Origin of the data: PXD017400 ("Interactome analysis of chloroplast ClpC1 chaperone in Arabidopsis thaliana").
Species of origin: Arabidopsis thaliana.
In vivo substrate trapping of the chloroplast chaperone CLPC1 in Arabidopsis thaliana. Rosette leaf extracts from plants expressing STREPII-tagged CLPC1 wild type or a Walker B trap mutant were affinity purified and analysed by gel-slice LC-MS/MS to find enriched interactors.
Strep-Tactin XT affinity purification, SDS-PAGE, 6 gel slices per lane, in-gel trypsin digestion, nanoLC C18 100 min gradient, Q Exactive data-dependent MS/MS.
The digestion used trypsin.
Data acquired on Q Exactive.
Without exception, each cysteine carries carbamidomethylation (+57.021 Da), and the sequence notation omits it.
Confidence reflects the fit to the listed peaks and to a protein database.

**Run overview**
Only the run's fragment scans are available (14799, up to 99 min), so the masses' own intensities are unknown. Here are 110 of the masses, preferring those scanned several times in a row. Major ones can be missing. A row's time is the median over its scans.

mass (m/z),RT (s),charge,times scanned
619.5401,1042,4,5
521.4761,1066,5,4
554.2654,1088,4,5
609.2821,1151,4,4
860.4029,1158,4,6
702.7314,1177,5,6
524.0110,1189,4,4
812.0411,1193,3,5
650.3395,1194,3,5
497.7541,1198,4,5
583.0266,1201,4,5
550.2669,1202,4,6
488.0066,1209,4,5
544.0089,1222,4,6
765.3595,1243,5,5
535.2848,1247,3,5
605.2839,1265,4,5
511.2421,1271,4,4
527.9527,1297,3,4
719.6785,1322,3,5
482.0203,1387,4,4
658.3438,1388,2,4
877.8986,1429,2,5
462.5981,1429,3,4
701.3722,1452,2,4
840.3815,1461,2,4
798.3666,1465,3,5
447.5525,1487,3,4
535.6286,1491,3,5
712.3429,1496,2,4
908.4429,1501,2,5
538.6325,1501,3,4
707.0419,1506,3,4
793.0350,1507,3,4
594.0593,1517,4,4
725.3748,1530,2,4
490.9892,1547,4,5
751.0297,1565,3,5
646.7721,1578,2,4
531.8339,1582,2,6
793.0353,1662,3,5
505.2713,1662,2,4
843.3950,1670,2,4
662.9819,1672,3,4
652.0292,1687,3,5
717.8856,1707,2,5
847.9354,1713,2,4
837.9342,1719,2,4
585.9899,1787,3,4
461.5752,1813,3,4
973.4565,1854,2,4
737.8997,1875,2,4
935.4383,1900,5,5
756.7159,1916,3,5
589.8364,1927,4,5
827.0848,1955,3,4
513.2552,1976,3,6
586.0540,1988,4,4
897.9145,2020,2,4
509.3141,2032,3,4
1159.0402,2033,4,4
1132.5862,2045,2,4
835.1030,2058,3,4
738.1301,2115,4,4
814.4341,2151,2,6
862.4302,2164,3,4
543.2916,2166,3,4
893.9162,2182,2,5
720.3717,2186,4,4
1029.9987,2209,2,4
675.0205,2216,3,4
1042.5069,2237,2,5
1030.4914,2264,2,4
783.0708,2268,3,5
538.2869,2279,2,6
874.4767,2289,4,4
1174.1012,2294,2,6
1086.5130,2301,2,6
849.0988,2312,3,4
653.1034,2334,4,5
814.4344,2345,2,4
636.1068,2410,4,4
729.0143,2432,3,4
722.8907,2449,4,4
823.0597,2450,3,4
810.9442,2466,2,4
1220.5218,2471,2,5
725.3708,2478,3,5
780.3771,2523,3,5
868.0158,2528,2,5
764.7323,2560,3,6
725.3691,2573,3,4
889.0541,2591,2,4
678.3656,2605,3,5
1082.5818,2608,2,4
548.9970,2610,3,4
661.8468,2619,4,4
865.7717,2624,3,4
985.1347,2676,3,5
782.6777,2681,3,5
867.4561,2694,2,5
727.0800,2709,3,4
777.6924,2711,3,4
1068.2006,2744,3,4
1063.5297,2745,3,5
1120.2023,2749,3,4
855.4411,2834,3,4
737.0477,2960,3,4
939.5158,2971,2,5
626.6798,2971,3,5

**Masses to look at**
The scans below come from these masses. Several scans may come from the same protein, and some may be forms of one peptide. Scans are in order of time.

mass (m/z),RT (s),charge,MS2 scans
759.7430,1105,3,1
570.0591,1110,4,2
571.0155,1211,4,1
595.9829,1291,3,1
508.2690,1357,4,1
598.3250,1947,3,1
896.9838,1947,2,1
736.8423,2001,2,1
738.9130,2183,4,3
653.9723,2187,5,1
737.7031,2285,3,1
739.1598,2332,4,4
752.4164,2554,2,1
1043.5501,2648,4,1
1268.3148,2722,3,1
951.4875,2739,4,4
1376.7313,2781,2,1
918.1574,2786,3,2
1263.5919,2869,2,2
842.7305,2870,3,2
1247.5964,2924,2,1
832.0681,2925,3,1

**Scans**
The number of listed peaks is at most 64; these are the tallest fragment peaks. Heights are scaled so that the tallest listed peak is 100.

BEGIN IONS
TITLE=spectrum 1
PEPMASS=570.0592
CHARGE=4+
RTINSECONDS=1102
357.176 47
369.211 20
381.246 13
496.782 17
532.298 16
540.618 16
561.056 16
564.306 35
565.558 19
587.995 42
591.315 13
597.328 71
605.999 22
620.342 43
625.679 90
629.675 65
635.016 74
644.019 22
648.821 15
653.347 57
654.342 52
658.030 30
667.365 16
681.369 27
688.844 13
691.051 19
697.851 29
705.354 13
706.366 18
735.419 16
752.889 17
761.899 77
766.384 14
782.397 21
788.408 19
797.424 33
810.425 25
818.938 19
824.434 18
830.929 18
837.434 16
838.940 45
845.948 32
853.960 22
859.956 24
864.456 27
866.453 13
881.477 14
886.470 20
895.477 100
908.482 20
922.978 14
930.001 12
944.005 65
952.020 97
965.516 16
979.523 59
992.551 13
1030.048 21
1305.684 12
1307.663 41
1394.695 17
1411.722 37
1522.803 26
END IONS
Sequence: LLNKEHEKAEDSKPVAIPATS
Assignment confidence: 99%
Could also be: nothing close
Peak labels: b16++ 895.48; b17++ 952.02; b13++ 761.90; b17+++ 635.02; b16+++ 597.33; b11++ 654.34; y4-H2O+ 357.18; b11+ 1307.66; b12++ 697.85; b7+ 864.46; b13+ 1522.80; b14++ 810.43; b15++ 859.96; b16-H2O++ 886.47; b19+++ 691.05; precursor-H2O++++ 565.56; b13-H2O++ 752.89; b12+ 1394.70; b8++ 496.78; b18+++ 667.37; b14+++ 540.62; b9++ 532.30; b6+ 735.42; b12-H2O++ 688.84; b8+ 992.55

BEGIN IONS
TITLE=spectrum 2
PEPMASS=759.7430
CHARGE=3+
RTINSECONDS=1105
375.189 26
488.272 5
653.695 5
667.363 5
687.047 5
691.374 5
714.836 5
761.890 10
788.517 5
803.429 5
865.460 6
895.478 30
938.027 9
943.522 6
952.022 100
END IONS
The same neutral mass as scan 1, at another charge and at about the same time. Shared peaks include that scan's b13++, b16++ and b17++.
Sequence: LLNKEHEKAEDSKPVAIPATS
Assignment confidence: 60%
Could also be: nothing close
Peak labels: b17++ 952.02; b16++ 895.48; y4+ 375.19; b13++ 761.89; y5+ 488.27

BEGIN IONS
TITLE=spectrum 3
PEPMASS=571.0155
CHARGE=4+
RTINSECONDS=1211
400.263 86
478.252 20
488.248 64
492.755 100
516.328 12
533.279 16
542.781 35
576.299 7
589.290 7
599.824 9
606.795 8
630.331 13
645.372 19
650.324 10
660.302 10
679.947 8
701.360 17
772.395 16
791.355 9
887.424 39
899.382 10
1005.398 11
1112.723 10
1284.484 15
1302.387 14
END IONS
Sequence: LLDAACTKDENYDAADDPRK
Assignment confidence: 90%
Could also be: nothing close
Peak labels: y3+ 400.26; y8+ 887.42; y6+ 701.36; y7+ 772.40; y5+ 630.33; y15++ 899.38

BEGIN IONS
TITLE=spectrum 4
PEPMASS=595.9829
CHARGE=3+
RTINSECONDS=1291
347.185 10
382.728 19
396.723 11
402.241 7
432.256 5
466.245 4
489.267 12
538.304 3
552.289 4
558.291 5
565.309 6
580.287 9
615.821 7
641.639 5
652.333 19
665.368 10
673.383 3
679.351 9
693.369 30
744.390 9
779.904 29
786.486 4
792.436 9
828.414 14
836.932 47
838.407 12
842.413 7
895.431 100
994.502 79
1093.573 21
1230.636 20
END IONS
Sequence: INAKEHVVGWYSTGPK
Assignment confidence: 99%
Could also be: nothing close
Peak labels: y8+ 895.43; y9+ 994.50; y15++ 836.93; b6+ 693.37; y14++ 779.90; y10+ 1093.57; y11+ 1230.64; y6+ 652.33; y15-NH3++ 828.41; y7+ 838.41; y5+ 489.27; b7++ 396.72; b6++ 347.19; y13++ 744.39; b7+ 792.44; y4+ 402.24; y11++ 615.82; y15+++ 558.29; b9-NH3++ 466.25; b5-H2O+ 538.30

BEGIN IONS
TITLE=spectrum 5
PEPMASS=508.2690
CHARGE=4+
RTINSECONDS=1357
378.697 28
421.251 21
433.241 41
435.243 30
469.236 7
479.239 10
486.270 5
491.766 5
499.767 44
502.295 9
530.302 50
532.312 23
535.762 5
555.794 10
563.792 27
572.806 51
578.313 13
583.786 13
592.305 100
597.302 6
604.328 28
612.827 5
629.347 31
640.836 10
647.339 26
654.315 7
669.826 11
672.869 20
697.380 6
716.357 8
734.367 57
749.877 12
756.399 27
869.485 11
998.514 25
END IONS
Sequence: HRHVPEIEQGLSDVAQSK
Assignment confidence: 99%
Could also be: nothing close
Peak labels: b10++ 592.31; y7+ 734.37; b4+ 530.30; b8++ 499.77; y4+ 433.24; b7++ 435.24; b6++ 378.70; b9++ 563.79; b6+ 756.40; y6+ 647.34; b8+ 998.51; y5+ 532.31; b10-NH3++ 583.79; b13++ 749.88; b7+ 869.49; y7-H2O+ 716.36; internal PEIEQG 654.32

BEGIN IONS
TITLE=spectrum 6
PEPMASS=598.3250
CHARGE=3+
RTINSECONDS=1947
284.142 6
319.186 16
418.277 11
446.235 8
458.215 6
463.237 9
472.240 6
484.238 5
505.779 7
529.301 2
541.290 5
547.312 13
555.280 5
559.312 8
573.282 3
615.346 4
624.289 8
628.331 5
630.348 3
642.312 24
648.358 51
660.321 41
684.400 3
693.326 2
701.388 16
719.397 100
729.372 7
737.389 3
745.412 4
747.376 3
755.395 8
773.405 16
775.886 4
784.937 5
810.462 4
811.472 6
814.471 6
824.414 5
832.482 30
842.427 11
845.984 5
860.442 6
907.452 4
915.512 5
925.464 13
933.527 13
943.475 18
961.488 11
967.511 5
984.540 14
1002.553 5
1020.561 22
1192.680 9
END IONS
Sequence: DVKDTTISTLATEVTAK
Assignment confidence: 90%
Could also be: nothing close
Peak labels: y7+ 719.40; y6+ 648.36; b6+ 660.32; y8+ 832.48; b6-H2O+ 642.31; y10+ 1020.56; b9-H2O+ 943.48; b7+ 773.41; y7-H2O+ 701.39; y9+ 933.53; y5+ 547.31; b8-H2O+ 842.43; b9+ 961.49; b7-H2O+ 755.40; b14-NH3++ 729.37; b9-H2O++ 472.24; b8+ 860.44; y8-H2O+ 814.47; y10-H2O+ 1002.55; y9-H2O+ 915.51; a7+ 745.41; y6-H2O+ 630.35; y5-H2O+ 529.30

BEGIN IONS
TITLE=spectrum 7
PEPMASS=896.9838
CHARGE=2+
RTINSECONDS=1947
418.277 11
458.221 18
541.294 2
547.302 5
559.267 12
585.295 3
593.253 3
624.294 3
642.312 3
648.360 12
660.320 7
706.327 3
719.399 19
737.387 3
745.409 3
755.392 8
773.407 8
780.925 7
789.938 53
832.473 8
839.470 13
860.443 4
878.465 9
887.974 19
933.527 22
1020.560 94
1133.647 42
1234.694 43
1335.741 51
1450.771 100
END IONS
Same neutral mass as scan 6, in a different charge state and at about the same time. The peaks in common include that scan's b6+, b7+, b8+, y6+, y7+, y8+, y9+ and y10+.
Sequence: DVKDTTISTLATEVTAK
Assignment confidence: 99%
Could also be: nothing close
Peak labels: y14+ 1450.77; y10+ 1020.56; y15++ 789.94; y13+ 1335.74; y12+ 1234.69; y11+ 1133.65; y9+ 933.53; y7+ 719.40; precursor-H2O++ 887.97; b4+ 458.22; y16++ 839.47; y6+ 648.36; b5+ 559.27; b7-H2O+ 755.39; b7+ 773.41; y8+ 832.47; y15-H2O++ 780.93; b6+ 660.32; b8+ 860.44; b6-H2O+ 642.31; a7+ 745.41

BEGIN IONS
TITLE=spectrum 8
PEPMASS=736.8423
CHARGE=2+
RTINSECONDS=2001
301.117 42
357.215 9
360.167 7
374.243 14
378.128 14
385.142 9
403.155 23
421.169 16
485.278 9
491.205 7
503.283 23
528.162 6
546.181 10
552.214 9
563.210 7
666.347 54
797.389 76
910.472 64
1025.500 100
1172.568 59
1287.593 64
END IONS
Sequence: ANDFDLMYEQVK
Assignment confidence: 99%
Could also be: nothing close
Peak labels: y8+ 1025.50; y6+ 797.39; y10+ 1287.59; y7+ 910.47; y9+ 1172.57; y5+ 666.35; b3+ 301.12; y4+ 503.28; internal DFD 378.13; y3+ 374.24; b5-NH3+ 546.18; internal MYEQ 552.21; y3-NH3+ 357.22; y4-H2O+ 485.28; b5+ 563.21

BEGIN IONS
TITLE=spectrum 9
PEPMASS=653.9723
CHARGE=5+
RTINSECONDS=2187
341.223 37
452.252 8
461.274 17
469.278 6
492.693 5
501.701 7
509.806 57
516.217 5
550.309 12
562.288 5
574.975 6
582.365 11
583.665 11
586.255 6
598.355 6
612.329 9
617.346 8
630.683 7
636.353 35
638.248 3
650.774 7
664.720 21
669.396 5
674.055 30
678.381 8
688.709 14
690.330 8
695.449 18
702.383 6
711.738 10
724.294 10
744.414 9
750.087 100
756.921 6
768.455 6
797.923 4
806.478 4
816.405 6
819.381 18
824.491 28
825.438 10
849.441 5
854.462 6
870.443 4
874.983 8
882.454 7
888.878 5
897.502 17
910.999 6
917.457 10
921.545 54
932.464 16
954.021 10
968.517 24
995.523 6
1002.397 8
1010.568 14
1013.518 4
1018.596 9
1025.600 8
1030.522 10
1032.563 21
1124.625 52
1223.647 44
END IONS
Sequence: ALKN[Deamidated]GIAVEKPIYNHVTGLLDPPELIQPPK
Assignment confidence: 90%
Could also be: nothing close
Peak labels: b21+++ 750.09; y9++ 509.81; y8+ 921.55; b21++ 1124.63; y3+ 341.22; b18+++ 636.35; b19+++ 674.06; y7+ 824.49; y6+ 695.45; y8++ 461.27; b9+ 897.50; b19++ 1010.57; y5+ 582.37; b16+++ 583.67; b15++ 825.44; b18++ 954.02; b20+++ 711.74; y9+ 1018.60; y4-NH3+ 452.25; b16++ 874.98; b17+++ 617.35; b10+ 1025.60; internal PPELIQ 678.38; b14++ 756.92; y4+ 469.28; b6+ 598.36; b8+ 768.46; b7+ 669.40; y7-H2O+ 806.48

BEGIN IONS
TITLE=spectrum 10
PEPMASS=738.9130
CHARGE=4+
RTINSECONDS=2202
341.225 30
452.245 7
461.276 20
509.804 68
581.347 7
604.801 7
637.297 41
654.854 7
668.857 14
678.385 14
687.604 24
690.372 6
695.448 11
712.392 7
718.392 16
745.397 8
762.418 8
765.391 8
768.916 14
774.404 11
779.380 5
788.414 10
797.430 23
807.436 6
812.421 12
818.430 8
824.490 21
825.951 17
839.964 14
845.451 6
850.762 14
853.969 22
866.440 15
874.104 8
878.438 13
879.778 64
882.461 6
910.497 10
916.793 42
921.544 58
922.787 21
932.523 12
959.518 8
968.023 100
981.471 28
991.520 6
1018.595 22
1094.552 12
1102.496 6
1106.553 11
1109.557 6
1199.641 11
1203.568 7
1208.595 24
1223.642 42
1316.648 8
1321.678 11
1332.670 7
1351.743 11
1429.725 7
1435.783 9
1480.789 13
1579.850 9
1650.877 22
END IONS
Relative to scan 9, the neutral mass is about 313.20 Da lighter. The peaks in common include that scan's y3+, y6+, y7+, y8+, y8++, y9+ and y9++. Moved by the same mass, divided by the ion's charge: scan 9's b16++ to 718.39 (b13++ here), b18++ to 797.43 (b15++ here), b19++ to 853.97 (b16++ here), b21++ to 968.02 (b18++ here).
Sequence: NGIAVEKPIYNHVTGLLDPPELIQPPK
Assignment confidence: 99%
Could also be: nothing close
Peak labels: b18++ 968.02; y9++ 509.80; y8+ 921.54; y3+ 341.23; b15++ 797.43; b16++ 853.97; y9+ 1018.60; y7+ 824.49; y8++ 461.28; b13++ 718.39; internal PPELIQ 678.39; b12++ 668.86; b14++ 768.92; y6+ 695.45; b11+ 1199.64; b15-H2O++ 788.41; b13+ 1435.78; b18-NH3++ 959.52; b16-NH3++ 845.45

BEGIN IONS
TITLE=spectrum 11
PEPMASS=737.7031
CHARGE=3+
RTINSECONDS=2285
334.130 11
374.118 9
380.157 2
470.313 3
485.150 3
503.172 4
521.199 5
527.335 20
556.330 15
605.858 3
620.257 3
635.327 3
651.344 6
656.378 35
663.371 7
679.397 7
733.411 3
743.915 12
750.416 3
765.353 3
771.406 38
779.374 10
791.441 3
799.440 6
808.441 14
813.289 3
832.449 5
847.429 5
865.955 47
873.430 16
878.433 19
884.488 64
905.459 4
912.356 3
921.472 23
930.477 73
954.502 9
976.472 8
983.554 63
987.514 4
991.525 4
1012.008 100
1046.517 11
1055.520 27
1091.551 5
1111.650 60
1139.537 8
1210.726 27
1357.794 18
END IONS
Sequence: TSYEDEEFVKVLDEGVVPR
Assignment confidence: 99%
Could also be: nothing close
Peak labels: y17++ 1012.01; y16++ 930.48; y8+ 884.49; y9+ 983.55; y10+ 1111.65; y15++ 865.96; y7+ 771.41; y6+ 656.38; y18++ 1055.52; y11+ 1210.73; y16-H2O++ 921.47; y5+ 527.34; y12+ 1357.79; y10++ 556.33; y14++ 808.44; y13++ 743.92; y18-H2O++ 1046.52; internal EDE 374.12; y12++ 679.40; y14-H2O++ 799.44; y11++ 605.86; y4+ 470.31

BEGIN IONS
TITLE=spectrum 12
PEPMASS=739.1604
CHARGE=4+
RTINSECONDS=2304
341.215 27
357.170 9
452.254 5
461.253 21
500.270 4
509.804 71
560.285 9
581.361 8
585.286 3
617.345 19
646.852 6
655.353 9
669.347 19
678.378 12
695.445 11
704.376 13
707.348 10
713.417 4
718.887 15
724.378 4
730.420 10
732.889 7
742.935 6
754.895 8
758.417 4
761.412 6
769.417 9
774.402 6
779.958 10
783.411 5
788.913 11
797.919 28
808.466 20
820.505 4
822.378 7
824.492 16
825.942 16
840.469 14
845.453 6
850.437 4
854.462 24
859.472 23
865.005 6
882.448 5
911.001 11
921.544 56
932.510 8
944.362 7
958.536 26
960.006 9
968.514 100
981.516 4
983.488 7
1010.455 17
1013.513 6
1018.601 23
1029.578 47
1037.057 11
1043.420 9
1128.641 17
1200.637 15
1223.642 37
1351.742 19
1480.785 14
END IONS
Compared with scan 10, this peptide measures about 0.99 Da heavier. Recurring here: scan 10's y6+, y7+, y8+, y9+ and y9++. Shifted by that mass, divided by the ion's charge: that scan's b11+ to 1200.64, b12++ to 669.35, b13++ to 718.89, b14++ to 769.42, b15++ to 797.92.
Sequence: N[Deamidated]GIAVEKPIYNHVTGLLDPPELIQPPK
Assignment confidence: 85%
Could also be: nothing close
Peak labels: b18++ 968.51; y9++ 509.80; y8+ 921.54; b15++ 797.92; y3+ 341.22; b16++ 854.46; y9+ 1018.60; b12++ 669.35; y7+ 824.49; b11+ 1200.64; b13++ 718.89; b17++ 911.00; b15-H2O++ 788.91; y6+ 695.45; b4+ 357.17; b18-NH3++ 960.01; b14++ 769.42; b16-H2O++ 845.45; y4-NH3+ 452.25; internal PIYNHV 724.38; b6+ 585.29

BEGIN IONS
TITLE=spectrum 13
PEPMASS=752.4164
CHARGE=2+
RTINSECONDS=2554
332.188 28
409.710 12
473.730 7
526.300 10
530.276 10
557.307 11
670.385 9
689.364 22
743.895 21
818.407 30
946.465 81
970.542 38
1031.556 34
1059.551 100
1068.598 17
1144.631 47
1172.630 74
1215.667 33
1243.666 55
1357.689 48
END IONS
Sequence: unknown

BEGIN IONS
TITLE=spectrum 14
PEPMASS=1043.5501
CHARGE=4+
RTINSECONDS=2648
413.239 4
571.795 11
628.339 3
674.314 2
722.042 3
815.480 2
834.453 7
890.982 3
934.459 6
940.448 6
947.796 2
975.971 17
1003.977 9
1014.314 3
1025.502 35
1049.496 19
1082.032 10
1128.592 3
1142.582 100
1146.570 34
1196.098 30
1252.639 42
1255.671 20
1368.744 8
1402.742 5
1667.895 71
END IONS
Sequence: KPDFDAFIDPQKQYADAVIEVLPTTLIPDDNEGKVLR
Assignment confidence: 90%
Could also be: nothing close
Peak labels: y10+ 1142.58; y15+ 1667.90; b22++ 1252.64; b18++ 1025.50; b20++ 1146.57; b21++ 1196.10; y11+ 1255.67; b9+ 1049.50; b17++ 975.97; y10++ 571.80; b19++ 1082.03; y12+ 1368.74; y15++ 834.45; b8+ 934.46; b16++ 940.45; internal AVIE 413.24; y11++ 628.34; b6+ 674.31; y7+ 815.48

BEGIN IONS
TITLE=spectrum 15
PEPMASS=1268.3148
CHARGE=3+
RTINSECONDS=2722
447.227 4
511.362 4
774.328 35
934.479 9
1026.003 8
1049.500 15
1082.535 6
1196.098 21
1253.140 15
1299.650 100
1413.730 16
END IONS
Against scan 14, the neutral mass is about 368.25 Da lighter. The peaks in common include scan 14's b8+, b9+ and b21++. Moved by the same mass: that scan's y7+ to 447.23 (y4+ here), y10+ to 774.33 (y7+ here), y15+ to 1299.65 (y12+ here).
Sequence: KPDFDAFIDPQKQYADAVIEVLPTTLIPDDNEGK
Assignment confidence: 60%
Could also be: nothing close
Peak labels: y12+ 1299.65; y7+ 774.33; b21++ 1196.10; b9+ 1049.50; b8+ 934.48; y4+ 447.23

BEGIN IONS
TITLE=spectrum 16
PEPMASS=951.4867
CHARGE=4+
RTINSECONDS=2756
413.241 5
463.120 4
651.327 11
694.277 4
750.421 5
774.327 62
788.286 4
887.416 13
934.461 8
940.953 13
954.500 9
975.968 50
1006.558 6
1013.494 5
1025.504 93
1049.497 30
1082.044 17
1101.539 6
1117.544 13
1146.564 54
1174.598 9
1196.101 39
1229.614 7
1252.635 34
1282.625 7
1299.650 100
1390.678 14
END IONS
Compared with scan 14, this peptide measures about 368.25 Da lighter. The peaks in common include that scan's b8+, b9+, b17++, b18++, b19++, b21++ and b22++. Moved by the same mass: that scan's y10+ to 774.33 (y7+ here), y11+ to 887.42 (y8+ here), y15+ to 1299.65 (y12+ here).
Sequence: KPDFDAFIDPQKQYADAVIEVLPTTLIPDDNEGK
Assignment confidence: 90%
Could also be: nothing close
Peak labels: y12+ 1299.65; b18++ 1025.50; y7+ 774.33; b10+ 1146.56; b17++ 975.97; b21++ 1196.10; b22++ 1252.64; b9+ 1049.50; b19++ 1082.04; y8+ 887.42; b8+ 934.46; y12-NH3+ 1282.63; y10+ 1101.54; internal AVIE 413.24

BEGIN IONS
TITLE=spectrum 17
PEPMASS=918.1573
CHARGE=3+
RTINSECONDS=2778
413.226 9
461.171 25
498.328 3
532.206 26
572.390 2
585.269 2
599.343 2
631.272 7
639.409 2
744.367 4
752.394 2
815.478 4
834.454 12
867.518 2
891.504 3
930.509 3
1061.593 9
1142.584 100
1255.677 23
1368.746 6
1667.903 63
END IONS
Compared with scan 14, the neutral mass is about 1418.72 Da lighter. Shared peaks include scan 14's y7+, y10+, y11+, y12+, y15+ and y15++.
Sequence: [Gln->pyro-Glu]-QYADAVIEVLPTTLIPDDNEGKVLR
Assignment confidence: 90%
Could also be: nothing close
Peak labels: y10+ 1142.58; y15+ 1667.90; b5+ 532.21; b4+ 461.17; y11+ 1255.68; y15++ 834.45; y19++ 1061.59; b6+ 631.27; y12+ 1368.75; y7+ 815.48; b7+ 744.37; y8+ 930.51; y5+ 572.39

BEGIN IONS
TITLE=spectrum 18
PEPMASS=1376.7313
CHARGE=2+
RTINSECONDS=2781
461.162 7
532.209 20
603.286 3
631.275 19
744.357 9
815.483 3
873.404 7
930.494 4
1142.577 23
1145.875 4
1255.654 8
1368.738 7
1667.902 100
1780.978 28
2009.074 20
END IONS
The same neutral mass as scan 17, at another charge and at about the same time. The peaks in common include scan 17's b6+, b7+, y7+, y8+, y10+, y11+, y12+ and y15+.
Sequence: [Gln->pyro-Glu]-QYADAVIEVLPTTLIPDDNEGKVLR
Assignment confidence: 99%
Could also be: nothing close
Peak labels: y15+ 1667.90; y16+ 1780.98; y10+ 1142.58; b5+ 532.21; y18+ 2009.07; b6+ 631.28; b7+ 744.36; y11+ 1255.65; b8+ 873.40; b4+ 461.16; y12+ 1368.74; y8+ 930.49; y7+ 815.48

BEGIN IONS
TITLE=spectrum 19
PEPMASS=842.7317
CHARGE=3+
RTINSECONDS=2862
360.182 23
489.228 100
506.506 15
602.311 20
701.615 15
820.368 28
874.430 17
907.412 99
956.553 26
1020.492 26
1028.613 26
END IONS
Sequence: YFSPVYLFDEGSTISW[Dioxidation]IPCGR
Assignment confidence: 40%
Could also be: nothing close
Peak labels: y4+ 489.23; y7+ 907.41; y6+ 820.37; y8+ 1020.49; y5+ 602.31

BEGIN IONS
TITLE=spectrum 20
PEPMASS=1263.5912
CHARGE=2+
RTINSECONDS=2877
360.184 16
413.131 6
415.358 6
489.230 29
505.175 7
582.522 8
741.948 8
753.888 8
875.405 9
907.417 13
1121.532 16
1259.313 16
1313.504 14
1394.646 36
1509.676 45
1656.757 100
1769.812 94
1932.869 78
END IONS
Sequence: YFSPVYLFDEGSTISW[Dioxidation]IPCGR
Assignment confidence: 40%
Could also be: nothing close
Peak labels: y14+ 1656.76; y15+ 1769.81; y16+ 1932.87; y13+ 1509.68; y12+ 1394.65; y4+ 489.23; y9+ 1121.53; y7+ 907.42

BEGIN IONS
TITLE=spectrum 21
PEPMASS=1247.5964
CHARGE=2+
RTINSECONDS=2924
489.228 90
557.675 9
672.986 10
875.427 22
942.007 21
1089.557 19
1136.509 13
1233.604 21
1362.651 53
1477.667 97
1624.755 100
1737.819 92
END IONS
Sequence: YFSPVYLFDEGSTISWIPCGR
Assignment confidence: 90%
Could also be: nothing close
Peak labels: y14+ 1624.76; y13+ 1477.67; y15+ 1737.82; y4+ 489.23; y12+ 1362.65; y7+ 875.43; y11+ 1233.60; y9+ 1089.56

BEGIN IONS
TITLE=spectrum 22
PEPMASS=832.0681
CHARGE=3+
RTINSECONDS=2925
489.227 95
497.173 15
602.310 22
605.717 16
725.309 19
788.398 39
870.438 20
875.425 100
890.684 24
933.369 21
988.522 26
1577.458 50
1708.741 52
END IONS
Sequence: YFSPVYLFDEGSTISWIPCGR
Assignment confidence: 90%
Could also be: nothing close
Peak labels: y7+ 875.43; y4+ 489.23; y6+ 788.40; y8+ 988.52; y5+ 602.31; b7+ 870.44

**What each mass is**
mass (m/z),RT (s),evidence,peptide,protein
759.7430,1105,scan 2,LLNKEHEKAEDSKPVAIPATS (uncertain),"RPN8A, if the peptide is right"
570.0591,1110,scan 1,LLNKEHEKAEDSKPVAIPATS,RPN8A
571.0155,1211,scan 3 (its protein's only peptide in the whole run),LLDAACTKDENYDAADDPRK,CDC5 (rests on one peptide)
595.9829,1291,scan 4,INAKEHVVGWYSTGPK,RPN8A
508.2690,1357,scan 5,HRHVPEIEQGLSDVAQSK,At2g19940
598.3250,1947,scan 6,DVKDTTISTLATEVTAK,RPN8A (or a close relative)
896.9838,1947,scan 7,DVKDTTISTLATEVTAK,RPN8A (or a close relative)
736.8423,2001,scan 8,ANDFDLMYEQVK,At1g32060
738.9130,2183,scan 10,NGIAVEKPIYNHVTGLLDPPELIQPPK,At1g32060
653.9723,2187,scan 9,ALKN[Deamidated]GIAVEKPIYNHVTGLLDPPELIQPPK,At1g32060
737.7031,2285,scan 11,TSYEDEEFVKVLDEGVVPR,At2g19940
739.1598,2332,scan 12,N[Deamidated]GIAVEKPIYNHVTGLLDPPELIQPPK,At1g32060
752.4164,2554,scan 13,unassigned,-
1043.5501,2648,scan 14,KPDFDAFIDPQKQYADAVIEVLPTTLIPDDNEGKVLR,At1g32060
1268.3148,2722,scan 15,KPDFDAFIDPQKQYADAVIEVLPTTLIPDDNEGK (uncertain),"At1g32060, if the peptide is right"
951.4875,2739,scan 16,KPDFDAFIDPQKQYADAVIEVLPTTLIPDDNEGK,At1g32060
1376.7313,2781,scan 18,[Gln->pyro-Glu]-QYADAVIEVLPTTLIPDDNEGKVLR,At1g32060
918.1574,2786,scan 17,[Gln->pyro-Glu]-QYADAVIEVLPTTLIPDDNEGKVLR,At1g32060
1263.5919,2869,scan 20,YFSPVYLFDEGSTISW[Dioxidation]IPCGR (only a guess),"At1g32060, if the peptide is right"
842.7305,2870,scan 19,YFSPVYLFDEGSTISW[Dioxidation]IPCGR (only a guess),"At1g32060, if the peptide is right"
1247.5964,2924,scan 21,YFSPVYLFDEGSTISWIPCGR,At1g32060
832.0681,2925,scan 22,YFSPVYLFDEGSTISWIPCGR,At1g32060

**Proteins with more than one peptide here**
- Scans 1, 4, 6 and 7: 3 peptides of 26S proteasome non-ATPase regulatory subunit 7 homolog A (RPN8A, O24412). These scans cover residues 92-107, 186-202 and 288-308 of its 308 residues. 1 of the peptides could also come from a close relative. Scan 2 may belong here too.
- Scans 5 and 11: 2 peptides of Probable N-acetyl-gamma-glutamyl-phosphate reductase, chloroplastic (At2g19940, Q93Z70). These scans cover residues 264-281 and 320-338 of its 401 residues.
- Scans 8, 9, 10, 12, 14, 16, 17, 18, 21 and 22: 7 peptides of Phosphoribulokinase, chloroplastic (At1g32060, P25697). These scans cover residues 124-165, 224-260 and 271-291 of its 395 residues. Scans 15, 19 and 20 may belong here too.